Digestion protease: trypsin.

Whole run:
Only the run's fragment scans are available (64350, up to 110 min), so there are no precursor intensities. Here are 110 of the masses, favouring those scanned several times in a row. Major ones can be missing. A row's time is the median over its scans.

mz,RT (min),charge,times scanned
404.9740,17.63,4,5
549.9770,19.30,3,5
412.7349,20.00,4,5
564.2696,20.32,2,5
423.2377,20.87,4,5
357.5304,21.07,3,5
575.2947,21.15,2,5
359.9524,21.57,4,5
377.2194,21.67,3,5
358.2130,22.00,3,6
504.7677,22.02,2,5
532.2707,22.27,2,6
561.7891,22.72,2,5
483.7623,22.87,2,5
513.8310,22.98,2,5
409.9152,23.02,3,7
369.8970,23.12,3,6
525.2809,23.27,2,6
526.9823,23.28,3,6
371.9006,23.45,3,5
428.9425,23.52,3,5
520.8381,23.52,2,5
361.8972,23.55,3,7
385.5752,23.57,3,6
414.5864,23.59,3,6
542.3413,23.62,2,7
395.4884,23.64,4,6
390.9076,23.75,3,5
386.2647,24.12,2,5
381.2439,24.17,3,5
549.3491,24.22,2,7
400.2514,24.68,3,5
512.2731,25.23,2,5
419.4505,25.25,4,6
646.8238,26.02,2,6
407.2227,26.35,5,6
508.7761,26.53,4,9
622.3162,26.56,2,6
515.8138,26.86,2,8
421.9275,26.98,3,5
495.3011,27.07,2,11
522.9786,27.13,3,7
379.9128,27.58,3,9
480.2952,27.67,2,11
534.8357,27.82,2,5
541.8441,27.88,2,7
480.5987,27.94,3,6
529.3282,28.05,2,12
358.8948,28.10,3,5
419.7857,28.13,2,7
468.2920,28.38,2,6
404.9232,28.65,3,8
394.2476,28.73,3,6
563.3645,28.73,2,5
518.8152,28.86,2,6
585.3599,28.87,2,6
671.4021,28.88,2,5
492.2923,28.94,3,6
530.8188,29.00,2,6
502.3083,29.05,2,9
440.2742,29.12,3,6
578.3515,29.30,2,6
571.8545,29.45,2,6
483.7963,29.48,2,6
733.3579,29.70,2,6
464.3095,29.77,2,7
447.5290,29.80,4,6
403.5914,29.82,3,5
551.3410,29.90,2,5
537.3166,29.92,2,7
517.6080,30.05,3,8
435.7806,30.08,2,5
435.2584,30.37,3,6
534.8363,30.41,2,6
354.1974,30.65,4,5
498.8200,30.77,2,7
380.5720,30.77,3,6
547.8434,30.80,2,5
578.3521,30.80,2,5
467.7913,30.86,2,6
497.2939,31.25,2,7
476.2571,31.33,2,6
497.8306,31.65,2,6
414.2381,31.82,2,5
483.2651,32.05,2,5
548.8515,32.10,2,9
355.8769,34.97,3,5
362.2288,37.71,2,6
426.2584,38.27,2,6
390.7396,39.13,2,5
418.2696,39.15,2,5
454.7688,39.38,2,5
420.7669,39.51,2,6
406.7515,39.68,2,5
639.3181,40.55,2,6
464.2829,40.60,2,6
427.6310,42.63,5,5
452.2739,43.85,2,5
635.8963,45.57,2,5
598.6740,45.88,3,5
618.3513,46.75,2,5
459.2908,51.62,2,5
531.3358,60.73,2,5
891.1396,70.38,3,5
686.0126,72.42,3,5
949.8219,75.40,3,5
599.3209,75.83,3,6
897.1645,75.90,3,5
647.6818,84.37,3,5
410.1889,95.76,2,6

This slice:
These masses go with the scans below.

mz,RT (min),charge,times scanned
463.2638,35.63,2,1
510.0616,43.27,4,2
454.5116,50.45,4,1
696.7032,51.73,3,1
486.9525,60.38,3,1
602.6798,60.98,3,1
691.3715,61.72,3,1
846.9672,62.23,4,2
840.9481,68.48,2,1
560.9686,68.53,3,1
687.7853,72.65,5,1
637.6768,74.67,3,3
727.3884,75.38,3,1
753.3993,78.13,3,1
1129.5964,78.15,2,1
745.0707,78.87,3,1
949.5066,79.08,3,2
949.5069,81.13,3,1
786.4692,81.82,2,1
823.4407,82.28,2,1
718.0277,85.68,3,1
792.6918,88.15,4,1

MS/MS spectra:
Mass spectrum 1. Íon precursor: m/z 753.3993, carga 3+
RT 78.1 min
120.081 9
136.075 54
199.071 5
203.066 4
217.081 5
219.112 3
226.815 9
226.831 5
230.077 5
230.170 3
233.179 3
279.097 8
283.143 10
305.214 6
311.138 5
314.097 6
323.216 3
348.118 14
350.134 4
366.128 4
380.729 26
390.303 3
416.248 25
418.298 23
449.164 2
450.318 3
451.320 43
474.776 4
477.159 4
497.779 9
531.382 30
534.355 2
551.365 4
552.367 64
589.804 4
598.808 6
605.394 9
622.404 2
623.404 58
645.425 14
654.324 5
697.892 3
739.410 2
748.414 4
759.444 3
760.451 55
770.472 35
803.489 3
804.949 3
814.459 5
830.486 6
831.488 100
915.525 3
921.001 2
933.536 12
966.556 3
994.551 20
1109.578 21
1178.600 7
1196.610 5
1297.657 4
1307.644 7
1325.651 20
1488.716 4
Candidates, best first:
#1 (tmtpro)-LINDAYDSEYFATK(tmtpro) (0.99)
Peak identities: 831.488 = b5 | 552.367 = y2 | 623.404 = y3 | 760.451 = b4 | 136.075 = immonium Y | 451.320 = y1 | 770.472 = y4 | 531.382 = b2 | 418.298 = b1 | 1109.578 = b7 | 994.551 = b6 | 1325.651 = b9 | 348.118 = int YDS-H2O | 645.425 = b3 | 933.536 = y5 | 283.143 = int YF-CO | 120.081 = immonium F | 605.394 = y3-H2O | 279.097 = int YD | 1307.644 = b9-H2O | 1178.600 = b8-H2O | 305.214 = cleaved tag | 217.081 = int SE | 230.077 = int ND | 1196.610 = b8 | 311.138 = int YF | 199.071 = int SE-H2O | 814.459 = b5-NH3 | 1297.657 = a9 | 203.066 = int DS | 366.128 = int YDS | 350.134 = int DAY | 1488.716 = b10 | 390.303 = a1 | 966.556 = a6 | 219.112 = int FA | 915.525 = y5-H2O | 803.489 = a5 | 534.355 = y2-H2O

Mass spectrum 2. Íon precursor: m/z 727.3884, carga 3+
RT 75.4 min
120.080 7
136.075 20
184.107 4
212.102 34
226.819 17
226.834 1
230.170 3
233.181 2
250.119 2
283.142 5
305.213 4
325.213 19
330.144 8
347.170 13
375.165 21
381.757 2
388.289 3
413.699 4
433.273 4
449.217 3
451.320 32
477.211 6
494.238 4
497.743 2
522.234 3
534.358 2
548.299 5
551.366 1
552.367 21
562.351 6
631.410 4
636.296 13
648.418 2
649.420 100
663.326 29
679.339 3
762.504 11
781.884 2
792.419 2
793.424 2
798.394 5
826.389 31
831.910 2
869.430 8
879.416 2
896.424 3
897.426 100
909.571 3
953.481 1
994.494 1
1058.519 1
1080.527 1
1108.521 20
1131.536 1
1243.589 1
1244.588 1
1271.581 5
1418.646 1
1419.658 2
Candidates, best first:
#1 (tmtpro)-QDDYAPNYFLPTK(tmtpro) (0.99)
Peak identities: 649.420 = y3 | 897.426 = b5 | 212.102 = int PN | 451.320 = y1 | 826.389 = b4 | 663.326 = b3 | 552.367 = y2 | 375.165 = int PNY | 136.075 = immonium Y | 1108.521 = b7 | 325.213 = y3^2 | 762.504 = y4 | 869.430 = a5 | 120.080 = immonium F | 548.299 = b2 | 283.142 = int APN | 798.394 = a4 | 1271.581 = b8 | 631.410 = y3-H2O | 433.273 = b1 | 305.213 = cleaved tag | 184.107 = int PN-CO | 522.234 = int PNYF | 909.571 = y5 | 879.416 = b5-H2O | 381.757 = y4^2 | 534.358 = y2-H2O | 1419.658 = b9 M+1 | 1080.527 = a7 | 1418.646 = b9 | 1244.588 = a8 M+1 | 1243.589 = a8

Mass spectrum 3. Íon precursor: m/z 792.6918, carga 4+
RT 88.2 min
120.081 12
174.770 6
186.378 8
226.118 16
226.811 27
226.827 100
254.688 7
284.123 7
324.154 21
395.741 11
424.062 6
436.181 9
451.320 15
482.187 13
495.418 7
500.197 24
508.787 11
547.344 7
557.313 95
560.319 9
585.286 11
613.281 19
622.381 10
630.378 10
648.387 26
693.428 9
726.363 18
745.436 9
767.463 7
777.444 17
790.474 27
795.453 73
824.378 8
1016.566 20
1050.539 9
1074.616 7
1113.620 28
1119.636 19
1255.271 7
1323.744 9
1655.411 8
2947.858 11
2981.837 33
Candidates, best first:
#1 (tmtpro)-ELTFPQVPGETDIIPLPPEPANK(tmtpro)G (0.90)
Peak identities: 557.313 = y8^2 | 795.453 = b4 | 1113.620 = y8 | 790.474 = y5 | 648.387 = b3 | 500.197 = int PGETD | 324.154 = int PPE | 1016.566 = y7 | 1119.636 = b7 | 613.281 = int PGETDI | 777.444 = b4-H2O | 226.118 = int PQ | 120.081 = immonium F | 395.741 = y5^2 | 508.787 = y7^2 | 622.381 = y3 | 630.378 = b3-H2O | 1323.744 = y10 | 693.428 = y4 | 767.463 = a4 | 284.123 = int PGE | 547.344 = b2

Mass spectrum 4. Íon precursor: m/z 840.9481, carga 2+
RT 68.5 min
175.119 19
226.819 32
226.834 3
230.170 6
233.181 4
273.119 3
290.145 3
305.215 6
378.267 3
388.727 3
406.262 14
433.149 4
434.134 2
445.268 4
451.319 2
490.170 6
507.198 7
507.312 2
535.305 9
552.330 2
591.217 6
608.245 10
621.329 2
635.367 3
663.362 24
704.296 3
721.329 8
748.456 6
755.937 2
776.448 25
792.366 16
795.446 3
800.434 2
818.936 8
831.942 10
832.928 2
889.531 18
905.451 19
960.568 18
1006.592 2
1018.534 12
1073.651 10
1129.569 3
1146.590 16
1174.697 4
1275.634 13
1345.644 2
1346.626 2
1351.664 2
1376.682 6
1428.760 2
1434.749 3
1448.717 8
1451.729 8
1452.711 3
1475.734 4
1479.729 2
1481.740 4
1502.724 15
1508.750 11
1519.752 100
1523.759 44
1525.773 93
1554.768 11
Candidates, best first:
#1 (tmtpro)-TEQILALTGC(cam)DR (0.99)
Peak identities: 776.448 = b4 | 663.362 = b3 | 175.119 = y1 | 905.451 = y8 | 960.568 = b6 | 889.531 = b5 | 1146.590 = y10 | 792.366 = y7 | 406.262 = b1 | 1275.634 = y11 | 1018.534 = y9 | 1073.651 = b7 | 831.942 = parent-H2O^2 | 608.245 = y5 | 535.305 = b2 | 721.329 = y6 | 507.198 = y4 | 748.456 = a4 | 490.170 = y4-NH3 | 305.215 = cleaved tag | 591.217 = y5-NH3 | 433.149 = y3-NH3 | 1174.697 = b8 | 704.296 = y6-NH3 | 635.367 = a3 | 378.267 = a1 | 1129.569 = y10-NH3 | 273.119 = y2-NH3 | 290.145 = y2 | 507.312 = a2 | 434.134 = int TGC(cam)D

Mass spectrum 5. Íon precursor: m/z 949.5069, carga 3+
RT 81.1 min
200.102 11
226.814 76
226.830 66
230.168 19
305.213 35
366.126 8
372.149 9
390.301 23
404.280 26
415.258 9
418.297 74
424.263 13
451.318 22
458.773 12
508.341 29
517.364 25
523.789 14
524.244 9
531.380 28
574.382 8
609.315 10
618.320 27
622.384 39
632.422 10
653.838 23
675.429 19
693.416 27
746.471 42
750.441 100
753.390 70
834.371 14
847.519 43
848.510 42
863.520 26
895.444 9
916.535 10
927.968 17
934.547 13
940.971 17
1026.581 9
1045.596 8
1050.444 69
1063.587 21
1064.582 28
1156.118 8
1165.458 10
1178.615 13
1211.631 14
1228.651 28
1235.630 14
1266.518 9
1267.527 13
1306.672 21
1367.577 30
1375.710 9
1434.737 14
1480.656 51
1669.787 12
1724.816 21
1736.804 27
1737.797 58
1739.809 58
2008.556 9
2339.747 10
Candidates, best first:
#1 (tmtpro)-VIGTATSEN(deam)GAQAISDYLGANGK(tmtpro) (0.98)
Peak identities: 750.441 = y5 | 847.519 = b6 | 746.471 = b5 | 622.384 = y3 | 305.213 = cleaved tag | 508.341 = y2 | 1228.651 = y9 | 693.416 = y4 | 863.520 = y6 | 404.280 = b1 | 517.364 = b2 | 451.318 = y1 | 1306.672 = b11 | 1063.587 = b8 | 675.429 = b4 | 1211.631 = y9-NH3 | 1235.630 = b10 | 1434.737 = b12 | 934.547 = b7 | 1178.615 = b9 | 916.535 = b7-H2O | 1026.581 = y7 | 372.149 = int N(deam)GAQ | 1045.596 = b8-H2O | 366.126 = int SDY | 574.382 = b3

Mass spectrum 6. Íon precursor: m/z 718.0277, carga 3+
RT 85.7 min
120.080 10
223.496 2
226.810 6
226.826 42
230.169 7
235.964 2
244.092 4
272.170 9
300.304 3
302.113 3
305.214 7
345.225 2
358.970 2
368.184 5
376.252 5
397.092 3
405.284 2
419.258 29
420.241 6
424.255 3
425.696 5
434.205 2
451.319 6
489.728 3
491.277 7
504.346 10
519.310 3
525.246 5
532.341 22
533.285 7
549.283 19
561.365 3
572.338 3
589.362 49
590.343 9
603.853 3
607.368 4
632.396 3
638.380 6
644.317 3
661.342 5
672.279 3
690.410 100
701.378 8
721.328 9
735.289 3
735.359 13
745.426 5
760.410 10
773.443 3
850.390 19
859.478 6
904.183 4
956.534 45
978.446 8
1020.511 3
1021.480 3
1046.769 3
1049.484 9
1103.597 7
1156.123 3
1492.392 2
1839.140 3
Candidates, best first:
#1 (tmtpro)-DEWDQAFPVVQGMGLR (0.90)
Peak identities: 956.534 = y9 | 549.283 = b2 | 850.390 = b4 | 735.359 = b3 | 760.410 = y7 | 120.080 = immonium F | 1049.484 = b6 | 978.446 = b5 | 305.214 = cleaved tag | 533.285 = y5 | 1103.597 = y10 | 420.241 = b1 | 859.478 = y8 | 661.342 = y6 | 424.255 = int PVVQ | 644.317 = y6-NH3 | 345.225 = y3

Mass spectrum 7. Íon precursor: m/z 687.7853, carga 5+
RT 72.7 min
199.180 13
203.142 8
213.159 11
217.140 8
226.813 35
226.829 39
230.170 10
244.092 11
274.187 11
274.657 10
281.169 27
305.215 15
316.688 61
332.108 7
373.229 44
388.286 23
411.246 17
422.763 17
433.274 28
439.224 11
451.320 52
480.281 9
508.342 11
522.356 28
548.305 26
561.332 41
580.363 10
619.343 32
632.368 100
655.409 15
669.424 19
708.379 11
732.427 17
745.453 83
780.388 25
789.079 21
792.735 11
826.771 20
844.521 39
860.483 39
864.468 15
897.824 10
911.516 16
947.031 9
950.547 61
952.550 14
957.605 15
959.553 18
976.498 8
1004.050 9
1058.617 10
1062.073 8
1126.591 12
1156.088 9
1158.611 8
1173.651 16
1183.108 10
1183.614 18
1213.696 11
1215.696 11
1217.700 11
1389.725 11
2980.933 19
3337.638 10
Candidates, best first:
#1 (tmtpro)-QQALVLINEDNAK(tmtpro)SEDVVQLAHHVR (0.99)
Peak identities: 632.368 = b3 | 745.453 = b4 | 561.332 = b2 | 860.483 = y7 | 844.521 = b5 | 619.343 = y5 | 433.274 = b1 | 548.305 = y4 | 789.079 = y18^3 | 826.771 = y19^3 | 959.553 = y8 | 1183.614 = y18^2 M+1 | 732.427 = y6 | 411.246 = y3 | 1173.651 = y10 | 911.516 = y13^2 | 864.468 = y20^3 | 305.215 = cleaved tag | 957.605 = b6 | 1389.725 = y12 | 244.092 = int NE | 213.159 = int LV | 274.187 = y2 | 1058.617 = y9 | 1183.108 = y18^2 | 274.657 = y4^2 | 947.031 = y14^2 | 480.281 = y8^2 | 1004.050 = y15^2 | 332.108 = int SED

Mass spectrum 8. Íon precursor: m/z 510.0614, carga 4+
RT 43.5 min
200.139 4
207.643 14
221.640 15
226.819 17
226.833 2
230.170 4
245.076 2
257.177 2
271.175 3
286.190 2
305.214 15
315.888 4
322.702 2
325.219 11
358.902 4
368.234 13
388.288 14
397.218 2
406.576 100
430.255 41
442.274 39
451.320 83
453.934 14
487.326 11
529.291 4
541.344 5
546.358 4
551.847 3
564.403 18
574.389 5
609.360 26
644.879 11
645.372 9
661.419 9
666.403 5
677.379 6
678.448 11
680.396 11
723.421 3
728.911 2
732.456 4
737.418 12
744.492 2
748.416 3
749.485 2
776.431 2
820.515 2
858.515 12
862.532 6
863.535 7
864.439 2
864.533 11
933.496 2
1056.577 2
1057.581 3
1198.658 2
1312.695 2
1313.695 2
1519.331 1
Candidates, best first:
#1 (tmtpro)-HVK(tmtpro)EN(deam)AANIK(tmtpro) (0.99)
Peak identities: 406.576 = b5^3 | 451.320 = y1 | 430.255 = b6^3 | 442.274 = b1 | 609.360 = b5^2 | 564.403 = y2 | 305.214 = cleaved tag | 221.640 = b1^2 | 453.934 = b7^3 | 368.234 = b4^3 | 737.418 = b8^2 | 678.448 = y3 | 487.326 = b3^2 | 680.396 = b7^2 | 644.879 = b6^2 | 325.219 = b3^3 | 661.419 = y3-NH3 | 677.379 = int K(tmtpro)EN(deam) | 541.344 = b2 | 732.456 = y4-NH3 | 551.847 = b4^2 | 271.175 = b2^2 | 748.416 = int K(tmtpro)EN(deam)A | 749.485 = y4 | 820.515 = y5 | 728.911 = b8-NH3^2 | 245.076 = int EN(deam)

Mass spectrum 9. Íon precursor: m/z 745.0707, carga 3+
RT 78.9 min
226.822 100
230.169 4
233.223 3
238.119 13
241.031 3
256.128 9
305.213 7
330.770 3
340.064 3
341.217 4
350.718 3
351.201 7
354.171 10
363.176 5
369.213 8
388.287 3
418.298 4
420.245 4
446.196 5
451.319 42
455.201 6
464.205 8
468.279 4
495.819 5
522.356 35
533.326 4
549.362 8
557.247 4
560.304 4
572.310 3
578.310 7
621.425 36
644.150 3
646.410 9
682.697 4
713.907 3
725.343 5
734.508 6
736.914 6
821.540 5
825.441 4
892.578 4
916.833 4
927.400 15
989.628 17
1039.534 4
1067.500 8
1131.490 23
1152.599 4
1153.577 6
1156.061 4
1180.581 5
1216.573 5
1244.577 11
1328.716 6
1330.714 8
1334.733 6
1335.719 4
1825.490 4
Candidates, best first:
#1 (tmtpro)-DGTM(ox)SDFGIPASIVAK(tmtpro) (0.99)
Peak identities: 451.319 = y1 | 621.425 = y3 | 522.356 = y2 | 1131.490 = b8 | 989.628 = y7 | 927.400 = b6 | 238.119 = int PAS-H2O | 1244.577 = b9 | 256.128 = int PAS | 1067.500 = b8-CH4SO | 369.213 = int IPAS | 305.213 = cleaved tag | 578.310 = b3 | 734.508 = y4 | 821.540 = y5 | 725.343 = b4 | 1180.581 = b9-CH4SO | 468.279 = int PASIV | 560.304 = b3-H2O | 892.578 = y6 | 420.245 = b1

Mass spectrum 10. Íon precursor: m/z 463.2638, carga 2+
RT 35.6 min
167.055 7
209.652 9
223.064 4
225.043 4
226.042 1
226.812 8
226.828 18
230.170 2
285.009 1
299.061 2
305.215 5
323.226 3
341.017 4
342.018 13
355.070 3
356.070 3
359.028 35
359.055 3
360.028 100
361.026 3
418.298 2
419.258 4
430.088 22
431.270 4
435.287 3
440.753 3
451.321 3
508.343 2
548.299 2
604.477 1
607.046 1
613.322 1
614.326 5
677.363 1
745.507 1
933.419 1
Candidates, best first: no peptide assigned

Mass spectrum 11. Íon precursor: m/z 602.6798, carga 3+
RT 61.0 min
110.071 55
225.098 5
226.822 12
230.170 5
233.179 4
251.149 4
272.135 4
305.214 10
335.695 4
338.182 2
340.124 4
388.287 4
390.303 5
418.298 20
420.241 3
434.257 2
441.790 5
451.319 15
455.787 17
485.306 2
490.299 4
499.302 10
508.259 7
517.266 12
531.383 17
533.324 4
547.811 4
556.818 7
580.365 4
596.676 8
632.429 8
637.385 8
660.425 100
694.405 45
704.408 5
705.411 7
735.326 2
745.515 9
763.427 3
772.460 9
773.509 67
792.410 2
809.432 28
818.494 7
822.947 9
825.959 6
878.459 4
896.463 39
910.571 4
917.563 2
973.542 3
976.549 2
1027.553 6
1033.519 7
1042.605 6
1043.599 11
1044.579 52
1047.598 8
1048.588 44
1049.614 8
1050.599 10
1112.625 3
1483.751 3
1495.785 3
Candidates, best first:
#1 (tmtpro)-LLEIHSN(deam)GGEK(tmtpro) (0.99)
Peak identities: 660.425 = b3 | 773.509 = b4 | 110.071 = immonium H | 694.405 = y4 | 896.463 = y6 | 809.432 = y5 | 418.298 = b1 | 531.383 = b2 | 455.787 = b5^2 | 451.319 = y1 | 517.266 = y7^2 | 499.302 = b6^2 | 305.214 = cleaved tag | 745.515 = a4 | 632.429 = a3 | 637.385 = y3 | 596.676 = parent-H2O^3 | 508.259 = y7-H2O^2 | 556.818 = b7^2 | 1033.519 = y7 | 225.098 = int HS | 390.303 = a1 | 547.811 = b7-H2O^2 | 251.149 = int IH | 878.459 = y6-H2O | 340.124 = int HSN(deam) | 580.365 = y2 | 910.571 = b5 | 490.299 = b6-H2O^2 | 1112.625 = b7 | 338.182 = int IHS | 792.410 = y5-NH3

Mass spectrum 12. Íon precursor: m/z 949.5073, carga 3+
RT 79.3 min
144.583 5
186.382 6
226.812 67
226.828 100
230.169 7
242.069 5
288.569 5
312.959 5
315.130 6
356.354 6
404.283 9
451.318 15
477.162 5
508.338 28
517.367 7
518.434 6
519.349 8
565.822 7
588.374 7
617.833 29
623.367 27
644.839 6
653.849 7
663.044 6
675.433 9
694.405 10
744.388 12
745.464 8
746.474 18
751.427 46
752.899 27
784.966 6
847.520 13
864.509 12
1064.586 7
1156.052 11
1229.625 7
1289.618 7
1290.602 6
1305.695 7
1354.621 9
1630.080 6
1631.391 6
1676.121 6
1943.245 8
Same precursor as scan 5, but 2 min earlier. A modification may sit on another residue here, which would move the fragments between the two sites. Shared peaks include that scan's b1, b2, b4, b5, b6, y1 and y2.
Candidates, best first:
#1 (tmtpro)-VIGTATSENGAQAISDYLGAN(deam)GK(tmtpro) (0.99)
Peak identities: 751.427 = y5 | 508.338 = y2 | 623.367 = y3 | 746.474 = b5 | 451.318 = y1 | 847.520 = b6 | 864.509 = y6 | 694.405 = y4 | 404.283 = b1 | 675.433 = b4 | 517.367 = b2 | 1229.625 = y9 | 1305.695 = b11

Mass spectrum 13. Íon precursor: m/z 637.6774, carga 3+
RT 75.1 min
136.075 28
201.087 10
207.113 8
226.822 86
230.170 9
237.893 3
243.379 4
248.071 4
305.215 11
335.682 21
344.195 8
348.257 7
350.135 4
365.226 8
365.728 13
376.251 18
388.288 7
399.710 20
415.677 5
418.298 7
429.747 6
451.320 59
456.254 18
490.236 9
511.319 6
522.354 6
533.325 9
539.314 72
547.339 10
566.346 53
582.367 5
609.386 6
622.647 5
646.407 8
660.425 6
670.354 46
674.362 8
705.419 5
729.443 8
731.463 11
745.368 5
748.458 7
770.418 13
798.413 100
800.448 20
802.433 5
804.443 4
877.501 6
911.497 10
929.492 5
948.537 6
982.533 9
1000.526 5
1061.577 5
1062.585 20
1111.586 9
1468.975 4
Candidates, best first:
#1 (tmtpro)-AYMQLAEYADK(tmtpro) (0.99)
Peak identities: 798.413 = b4 | 539.314 = b2 | 451.320 = y1 | 566.346 = y2 | 670.354 = b3 | 136.075 = immonium Y | 800.448 = y4 | 376.251 = b1 | 770.418 = a4 | 305.215 = cleaved tag | 201.087 = int AE | 911.497 = b5 | 982.533 = b6 | 1111.586 = b7 | 348.257 = a1 | 511.319 = a2 | 929.492 = y5 | 1000.526 = y6 | 350.135 = int YAD

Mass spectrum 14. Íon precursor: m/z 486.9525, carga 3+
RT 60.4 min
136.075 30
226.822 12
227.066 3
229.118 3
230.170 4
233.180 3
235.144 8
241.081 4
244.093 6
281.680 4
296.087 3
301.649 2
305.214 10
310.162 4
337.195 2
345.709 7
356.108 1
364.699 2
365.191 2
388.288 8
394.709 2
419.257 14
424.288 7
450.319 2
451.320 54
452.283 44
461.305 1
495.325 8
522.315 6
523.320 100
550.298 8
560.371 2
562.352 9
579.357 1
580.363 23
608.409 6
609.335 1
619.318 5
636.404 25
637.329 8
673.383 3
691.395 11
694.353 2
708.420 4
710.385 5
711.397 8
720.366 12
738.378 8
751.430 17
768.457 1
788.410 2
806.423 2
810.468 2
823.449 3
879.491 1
Candidates, best first:
#1 (tmtpro)-FAIDQEK(tmtpro) (0.99)
Peak identities: 523.320 = b2 | 451.320 = y1 | 452.283 = b1 | 636.404 = b3 | 580.363 = y2 | 751.430 = b4 | 691.395 = y3-NH3 | 305.214 = cleaved tag | 562.352 = y2-H2O | 495.325 = a2 | 424.288 = a1 | 345.709 = y3-H2O^2 | 608.409 = a3 | 244.093 = int DQ | 281.680 = y2-H2O^2 | 708.420 = y3 | 229.118 = int ID | 823.449 = y4 | 806.423 = y4-NH3 | 879.491 = b5

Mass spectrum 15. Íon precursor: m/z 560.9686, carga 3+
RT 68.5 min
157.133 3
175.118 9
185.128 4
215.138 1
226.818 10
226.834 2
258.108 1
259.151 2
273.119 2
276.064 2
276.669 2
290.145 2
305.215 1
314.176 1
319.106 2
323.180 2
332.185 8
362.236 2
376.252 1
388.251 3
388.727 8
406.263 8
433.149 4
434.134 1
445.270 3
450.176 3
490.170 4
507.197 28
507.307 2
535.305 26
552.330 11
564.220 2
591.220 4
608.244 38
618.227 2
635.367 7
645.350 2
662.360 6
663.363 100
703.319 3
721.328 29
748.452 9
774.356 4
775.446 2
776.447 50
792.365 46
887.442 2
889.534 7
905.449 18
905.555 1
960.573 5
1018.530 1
Same neutral mass as scan 4, at another charge and at about the same time. The peaks in common include scan 4's y1, y2, y4, y5, y6, y7, y8 and y9.
Candidates, best first:
#1 (tmtpro)-TEQILALTGC(cam)DR (0.99)
Peak identities: 663.363 = b3 | 776.447 = b4 | 792.365 = y7 | 608.244 = y5 | 721.328 = y6 | 507.197 = y4 | 535.305 = b2 | 905.449 = y8 | 748.452 = a4 | 175.118 = y1 | 406.263 = b1 | 635.367 = a3 | 889.534 = b5 | 960.573 = b6 | 433.149 = y3-NH3 | 490.170 = y4-NH3 | 774.356 = y7-H2O | 185.128 = int LA | 591.220 = y5-NH3 | 157.133 = int LA-CO | 450.176 = y3 | 703.319 = y6-H2O | 645.350 = b3-H2O | 507.307 = a2 | 273.119 = y2-NH3 | 319.106 = int TGC(cam) | 290.145 = y2 | 276.064 = int C(cam)D | 887.442 = y8-H2O | 305.215 = cleaved tag | 215.138 = int LT | 1018.530 = y9 | 258.108 = int EQ | 434.134 = int TGC(cam)D

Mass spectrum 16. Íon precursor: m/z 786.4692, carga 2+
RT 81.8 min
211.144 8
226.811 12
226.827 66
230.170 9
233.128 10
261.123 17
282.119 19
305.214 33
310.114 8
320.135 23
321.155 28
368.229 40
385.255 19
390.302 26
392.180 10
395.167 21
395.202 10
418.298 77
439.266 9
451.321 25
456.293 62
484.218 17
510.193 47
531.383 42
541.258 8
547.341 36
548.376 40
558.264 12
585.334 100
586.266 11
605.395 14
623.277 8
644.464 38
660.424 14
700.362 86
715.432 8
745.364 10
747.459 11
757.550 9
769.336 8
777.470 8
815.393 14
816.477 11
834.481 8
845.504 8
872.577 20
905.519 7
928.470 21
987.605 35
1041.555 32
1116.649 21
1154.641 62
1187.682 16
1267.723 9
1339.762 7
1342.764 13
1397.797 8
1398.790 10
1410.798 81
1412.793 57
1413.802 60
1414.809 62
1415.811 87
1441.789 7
Candidates, best first:
#1 (tmtpro)-ILIIDDEAPIR (0.99)
Peak identities: 585.334 = y5 | 700.362 = y6 | 418.298 = b1 | 456.293 = y4 | 1154.641 = y10 | 531.383 = b2 | 368.229 = y3-NH3 | 644.464 = b3 | 987.605 = b6 | 305.214 = cleaved tag | 1041.555 = y9 | 390.302 = a1 | 928.470 = y8 | 1116.649 = b7 | 872.577 = b5 | 385.255 = y3 | 1187.682 = b8 | 815.393 = y7 | 757.550 = b4 | 439.266 = y4-NH3 | 211.144 = int PI | 777.470 = parent-H2O^2

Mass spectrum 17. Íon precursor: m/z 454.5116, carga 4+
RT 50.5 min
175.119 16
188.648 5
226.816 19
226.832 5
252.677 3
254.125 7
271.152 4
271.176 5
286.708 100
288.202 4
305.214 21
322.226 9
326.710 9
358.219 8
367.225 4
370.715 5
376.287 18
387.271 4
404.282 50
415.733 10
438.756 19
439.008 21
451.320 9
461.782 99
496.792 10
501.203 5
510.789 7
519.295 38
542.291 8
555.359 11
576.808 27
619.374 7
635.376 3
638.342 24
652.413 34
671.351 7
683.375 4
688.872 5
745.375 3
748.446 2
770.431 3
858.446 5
Candidates, best first:
#1 (tmtpro)-VM(ox)IDNNRPPAVLR (0.98)
Peak identities: 461.782 = y8^2 | 404.282 = b1 | 652.413 = y6 | 305.214 = cleaved tag | 376.287 = a1 | 175.119 = y1 | 555.359 = y5 | 326.710 = y6^2 | 271.176 = y2-NH3 | 387.271 = y3 | 288.202 = y2

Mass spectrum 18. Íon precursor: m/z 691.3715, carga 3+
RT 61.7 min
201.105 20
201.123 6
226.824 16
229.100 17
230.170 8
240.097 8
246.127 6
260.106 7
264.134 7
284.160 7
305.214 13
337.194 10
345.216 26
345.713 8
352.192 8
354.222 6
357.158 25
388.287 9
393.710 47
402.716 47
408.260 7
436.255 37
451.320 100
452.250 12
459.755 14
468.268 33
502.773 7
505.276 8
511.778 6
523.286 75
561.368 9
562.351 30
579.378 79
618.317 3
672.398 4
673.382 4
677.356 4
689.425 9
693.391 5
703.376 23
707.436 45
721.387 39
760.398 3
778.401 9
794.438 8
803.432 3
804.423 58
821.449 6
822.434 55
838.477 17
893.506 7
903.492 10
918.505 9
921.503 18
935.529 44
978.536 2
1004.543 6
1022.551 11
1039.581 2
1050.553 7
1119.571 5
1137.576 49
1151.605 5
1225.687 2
Candidates, best first:
#1 (tmtpro)-MSPTTVTDPMQQK(tmtpro) (0.99)
Peak identities: 451.320 = y1 | 579.378 = y2 | 523.286 = b2 | 804.423 = b5-H2O | 822.434 = b5 | 1137.576 = b8 | 707.436 = y3 | 935.529 = y5 | 721.387 = b4 | 436.255 = b1 | 468.268 = y5^2 | 562.351 = y2-NH3 | 357.158 = int PMQ | 703.376 = b4-H2O | 201.105 = int PM-CO | 921.503 = b6 | 229.100 = int PM | 838.477 = y4 | 459.755 = y5-NH3^2 | 305.214 = cleaved tag | 1022.551 = b7 | 903.492 = b6-H2O | 689.425 = y3-H2O | 918.505 = y5-NH3 | 561.368 = y2-H2O | 505.276 = b2-H2O | 794.438 = a5 | 1050.553 = y6 | 893.506 = a6 | 260.106 = int MQ | 408.260 = a1 | 1004.543 = b7-H2O | 201.123 = int TV | 821.449 = y4-NH3 | 354.222 = y3^2 | 1119.571 = b8-H2O | 693.391 = a4 | 1151.605 = y7

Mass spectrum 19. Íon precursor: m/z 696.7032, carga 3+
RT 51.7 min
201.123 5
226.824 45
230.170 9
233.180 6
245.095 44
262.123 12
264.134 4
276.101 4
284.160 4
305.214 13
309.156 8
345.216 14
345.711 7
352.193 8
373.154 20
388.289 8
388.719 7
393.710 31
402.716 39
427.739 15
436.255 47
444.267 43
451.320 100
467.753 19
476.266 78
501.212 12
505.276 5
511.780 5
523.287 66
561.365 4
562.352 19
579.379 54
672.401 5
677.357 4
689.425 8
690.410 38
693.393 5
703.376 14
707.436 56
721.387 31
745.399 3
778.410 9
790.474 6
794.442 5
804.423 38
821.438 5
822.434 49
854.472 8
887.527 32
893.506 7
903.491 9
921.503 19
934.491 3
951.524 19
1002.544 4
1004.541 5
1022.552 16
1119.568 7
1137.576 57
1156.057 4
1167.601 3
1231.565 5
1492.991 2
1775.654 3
Against scan 18, the neutral mass is about 16.00 Da heavier. Recurring here: that scan's b4, b5, b6, b7, b8, y1, y2 and y3. Shifted by that mass, divided by the ion's charge: scan 18's y4 to 854.472, y5 to 951.524, y5^2 to 476.266, y7 to 1167.601.
Candidates, best first:
#1 (tmtpro)-MSPTTVTDPM(ox)QQK(tmtpro) (0.99)
Peak identities: 451.320 = y1 | 476.266 = y5^2 | 523.287 = b2 | 1137.576 = b8 | 707.436 = y3 | 579.379 = y2 | 822.434 = b5 | 436.255 = b1 | 245.095 = int PM(ox) | 444.267 = y5-CH4SO^2 | 690.410 = y3-NH3 | 804.423 = b5-H2O | 887.527 = y5-CH4SO | 721.387 = b4 | 373.154 = int PM(ox)Q | 467.753 = y5-NH3^2 | 562.352 = y2-NH3 | 951.524 = y5 | 921.503 = b6 | 1022.552 = b7 | 427.739 = y4^2 | 703.376 = b4-H2O | 305.214 = cleaved tag | 501.212 = int PM(ox)QQ | 903.491 = b6-H2O | 689.425 = y3-H2O | 854.472 = y4 | 893.506 = a6 | 345.711 = y3-NH3^2 | 1119.568 = b8-H2O | 790.474 = y4-CH4SO | 794.442 = a5 | 201.123 = int TV | 1004.541 = b7-H2O | 693.393 = a4 | 505.276 = b2-H2O | 276.101 = int M(ox)Q | 561.365 = y2-H2O | 934.491 = y5-NH3 | 1167.601 = y7

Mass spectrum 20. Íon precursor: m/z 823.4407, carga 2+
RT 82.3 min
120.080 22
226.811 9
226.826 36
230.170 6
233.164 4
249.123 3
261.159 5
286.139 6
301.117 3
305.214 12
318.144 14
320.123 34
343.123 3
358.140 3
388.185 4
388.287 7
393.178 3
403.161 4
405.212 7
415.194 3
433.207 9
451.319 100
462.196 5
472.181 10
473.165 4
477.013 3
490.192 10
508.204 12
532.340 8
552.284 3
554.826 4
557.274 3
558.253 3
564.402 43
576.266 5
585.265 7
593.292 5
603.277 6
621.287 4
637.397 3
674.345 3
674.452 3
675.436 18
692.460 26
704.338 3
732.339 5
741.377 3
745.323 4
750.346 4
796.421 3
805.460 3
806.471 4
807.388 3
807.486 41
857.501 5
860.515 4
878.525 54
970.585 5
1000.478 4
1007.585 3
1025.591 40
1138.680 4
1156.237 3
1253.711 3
Candidates, best first:
#1 STFGDLFADQLK(tmtpro) (0.99)
Peak identities: 451.319 = y1 | 878.525 = y5 | 564.402 = y2 | 807.486 = y4 | 1025.591 = y6 | 320.123 = int FGD | 692.460 = y3 | 120.080 = immonium F | 675.436 = y3-NH3 | 318.144 = b3-H2O | 305.214 = cleaved tag | 508.204 = b5 | 490.192 = b5-H2O | 433.207 = int FGDL | 603.277 = b6-H2O | 286.139 = int GDL | 462.196 = int FADQ | 593.292 = a6 | 261.159 = int LF | 750.346 = b7-H2O | 233.164 = int LF-CO | 621.287 = b6 | 860.515 = y5-H2O | 1138.680 = y7 | 249.123 = int TF | 1253.711 = y8 | 674.452 = y3-H2O | 1007.585 = y6-H2O | 393.178 = b4

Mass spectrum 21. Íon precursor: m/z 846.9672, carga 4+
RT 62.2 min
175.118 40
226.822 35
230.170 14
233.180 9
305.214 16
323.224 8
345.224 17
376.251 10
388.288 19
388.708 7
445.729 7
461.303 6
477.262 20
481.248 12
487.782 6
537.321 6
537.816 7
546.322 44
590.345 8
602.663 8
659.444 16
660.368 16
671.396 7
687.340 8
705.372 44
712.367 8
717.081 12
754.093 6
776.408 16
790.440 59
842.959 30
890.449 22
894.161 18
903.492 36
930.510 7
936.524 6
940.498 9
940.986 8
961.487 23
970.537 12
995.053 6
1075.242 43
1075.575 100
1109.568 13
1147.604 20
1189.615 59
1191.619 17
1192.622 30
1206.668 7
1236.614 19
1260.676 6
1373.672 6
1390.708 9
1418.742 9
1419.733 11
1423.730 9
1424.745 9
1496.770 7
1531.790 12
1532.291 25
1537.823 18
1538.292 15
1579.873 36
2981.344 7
Candidates, best first:
#1 (tmtpro)-GDIDANAFQHK(tmtpro)PYLDQQLK(tmtpro)DR (0.65)
#2 (tmtpro)-GDIDANAFQHK(tmtpro)PYLDQQIK(tmtpro)DR (0.35)
Peak identities for the leading candidate: 790.440 = y10^2 | 546.322 = y6^2 | 705.372 = b4 | 175.118 = y1 | 1579.873 = y10 | 903.492 = b11^2 | 961.487 = b7 | 890.449 = b6 | 1147.604 = b15^2 | 477.262 = b2 | 1236.614 = b9 | 894.161 = y17^3 | 305.214 = cleaved tag | 776.408 = b5 | 717.081 = y12^3 | 590.345 = b3 | 602.663 = b11^3 | 687.340 = b10^2 | 671.396 = y11^3 | 537.816 = y6-NH3^2 | 1206.668 = y7 | 1373.672 = b10 | 537.321 = y6-H2O^2

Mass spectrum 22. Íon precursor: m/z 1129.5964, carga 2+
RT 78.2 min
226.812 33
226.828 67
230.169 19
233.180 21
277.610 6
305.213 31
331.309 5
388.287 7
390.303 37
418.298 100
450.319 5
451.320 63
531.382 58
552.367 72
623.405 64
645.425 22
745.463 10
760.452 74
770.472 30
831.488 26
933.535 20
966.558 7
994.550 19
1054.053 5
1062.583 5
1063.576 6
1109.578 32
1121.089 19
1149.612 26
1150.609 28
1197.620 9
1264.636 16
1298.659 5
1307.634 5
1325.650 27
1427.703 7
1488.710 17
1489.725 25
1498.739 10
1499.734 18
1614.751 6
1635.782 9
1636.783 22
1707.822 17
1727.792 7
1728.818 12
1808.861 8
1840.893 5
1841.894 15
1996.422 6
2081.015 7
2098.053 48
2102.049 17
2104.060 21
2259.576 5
The same neutral mass as scan 1, in a different charge state and at about the same time. Shared peaks include scan 1's b7, b9, b10, y1, y2, y3, y4 and y5.
Candidates, best first:
#1 (tmtpro)-LINDAYDSEYFATK(tmtpro) (0.99)
Peak identities: 418.298 = b1 | 760.452 = b4 | 552.367 = y2 | 623.405 = y3 | 451.320 = y1 | 531.382 = b2 | 390.303 = a1 | 1109.578 = b7 | 305.213 = cleaved tag | 770.472 = y4 | 1150.609 = y7 M+1 | 1325.650 = b9 | 1149.612 = y7 | 831.488 = b5 | 1489.725 = b10 M+1 | 645.425 = b3 | 933.535 = y5 | 994.550 = b6 | 1121.089 = parent-NH3^2 | 1488.710 = b10 | 1264.636 = y8 | 1498.739 = y10 | 1635.782 = b11 | 1427.703 = y9 | 1727.792 = y12 | 966.558 = a6 | 1307.634 = b9-H2O | 1840.893 = y13 | 1062.583 = y6

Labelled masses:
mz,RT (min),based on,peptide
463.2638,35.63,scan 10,not assigned
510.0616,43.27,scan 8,(tmtpro)-HVK(tmtpro)EN(deam)AANIK(tmtpro)
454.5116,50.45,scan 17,(tmtpro)-VM(ox)IDNNRPPAVLR
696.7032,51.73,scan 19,(tmtpro)-MSPTTVTDPM(ox)QQK(tmtpro)
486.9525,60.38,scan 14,(tmtpro)-FAIDQEK(tmtpro)
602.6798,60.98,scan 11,(tmtpro)-LLEIHSN(deam)GGEK(tmtpro)
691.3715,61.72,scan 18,(tmtpro)-MSPTTVTDPMQQK(tmtpro)
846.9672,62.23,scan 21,(tmtpro)-GDIDANAFQHK(tmtpro)PYLDQQLK(tmtpro)DR (I or L uncertain)
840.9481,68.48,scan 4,(tmtpro)-TEQILALTGC(cam)DR
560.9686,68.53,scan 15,(tmtpro)-TEQILALTGC(cam)DR
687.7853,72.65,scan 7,(tmtpro)-QQALVLINEDNAK(tmtpro)SEDVVQLAHHVR
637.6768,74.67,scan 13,(tmtpro)-AYMQLAEYADK(tmtpro)
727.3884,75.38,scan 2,(tmtpro)-QDDYAPNYFLPTK(tmtpro)
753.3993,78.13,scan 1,(tmtpro)-LINDAYDSEYFATK(tmtpro)
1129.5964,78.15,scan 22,(tmtpro)-LINDAYDSEYFATK(tmtpro)
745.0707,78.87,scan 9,(tmtpro)-DGTM(ox)SDFGIPASIVAK(tmtpro)
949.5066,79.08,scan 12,(tmtpro)-VIGTATSENGAQAISDYLGAN(deam)GK(tmtpro)
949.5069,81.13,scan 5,(tmtpro)-VIGTATSEN(deam)GAQAISDYLGANGK(tmtpro)
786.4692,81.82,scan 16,(tmtpro)-ILIIDDEAPIR
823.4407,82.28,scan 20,STFGDLFADQLK(tmtpro)
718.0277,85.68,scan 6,(tmtpro)-DEWDQAFPVVQGMGLR
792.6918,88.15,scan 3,(tmtpro)-ELTFPQVPGETDIIPLPPEPANK(tmtpro)G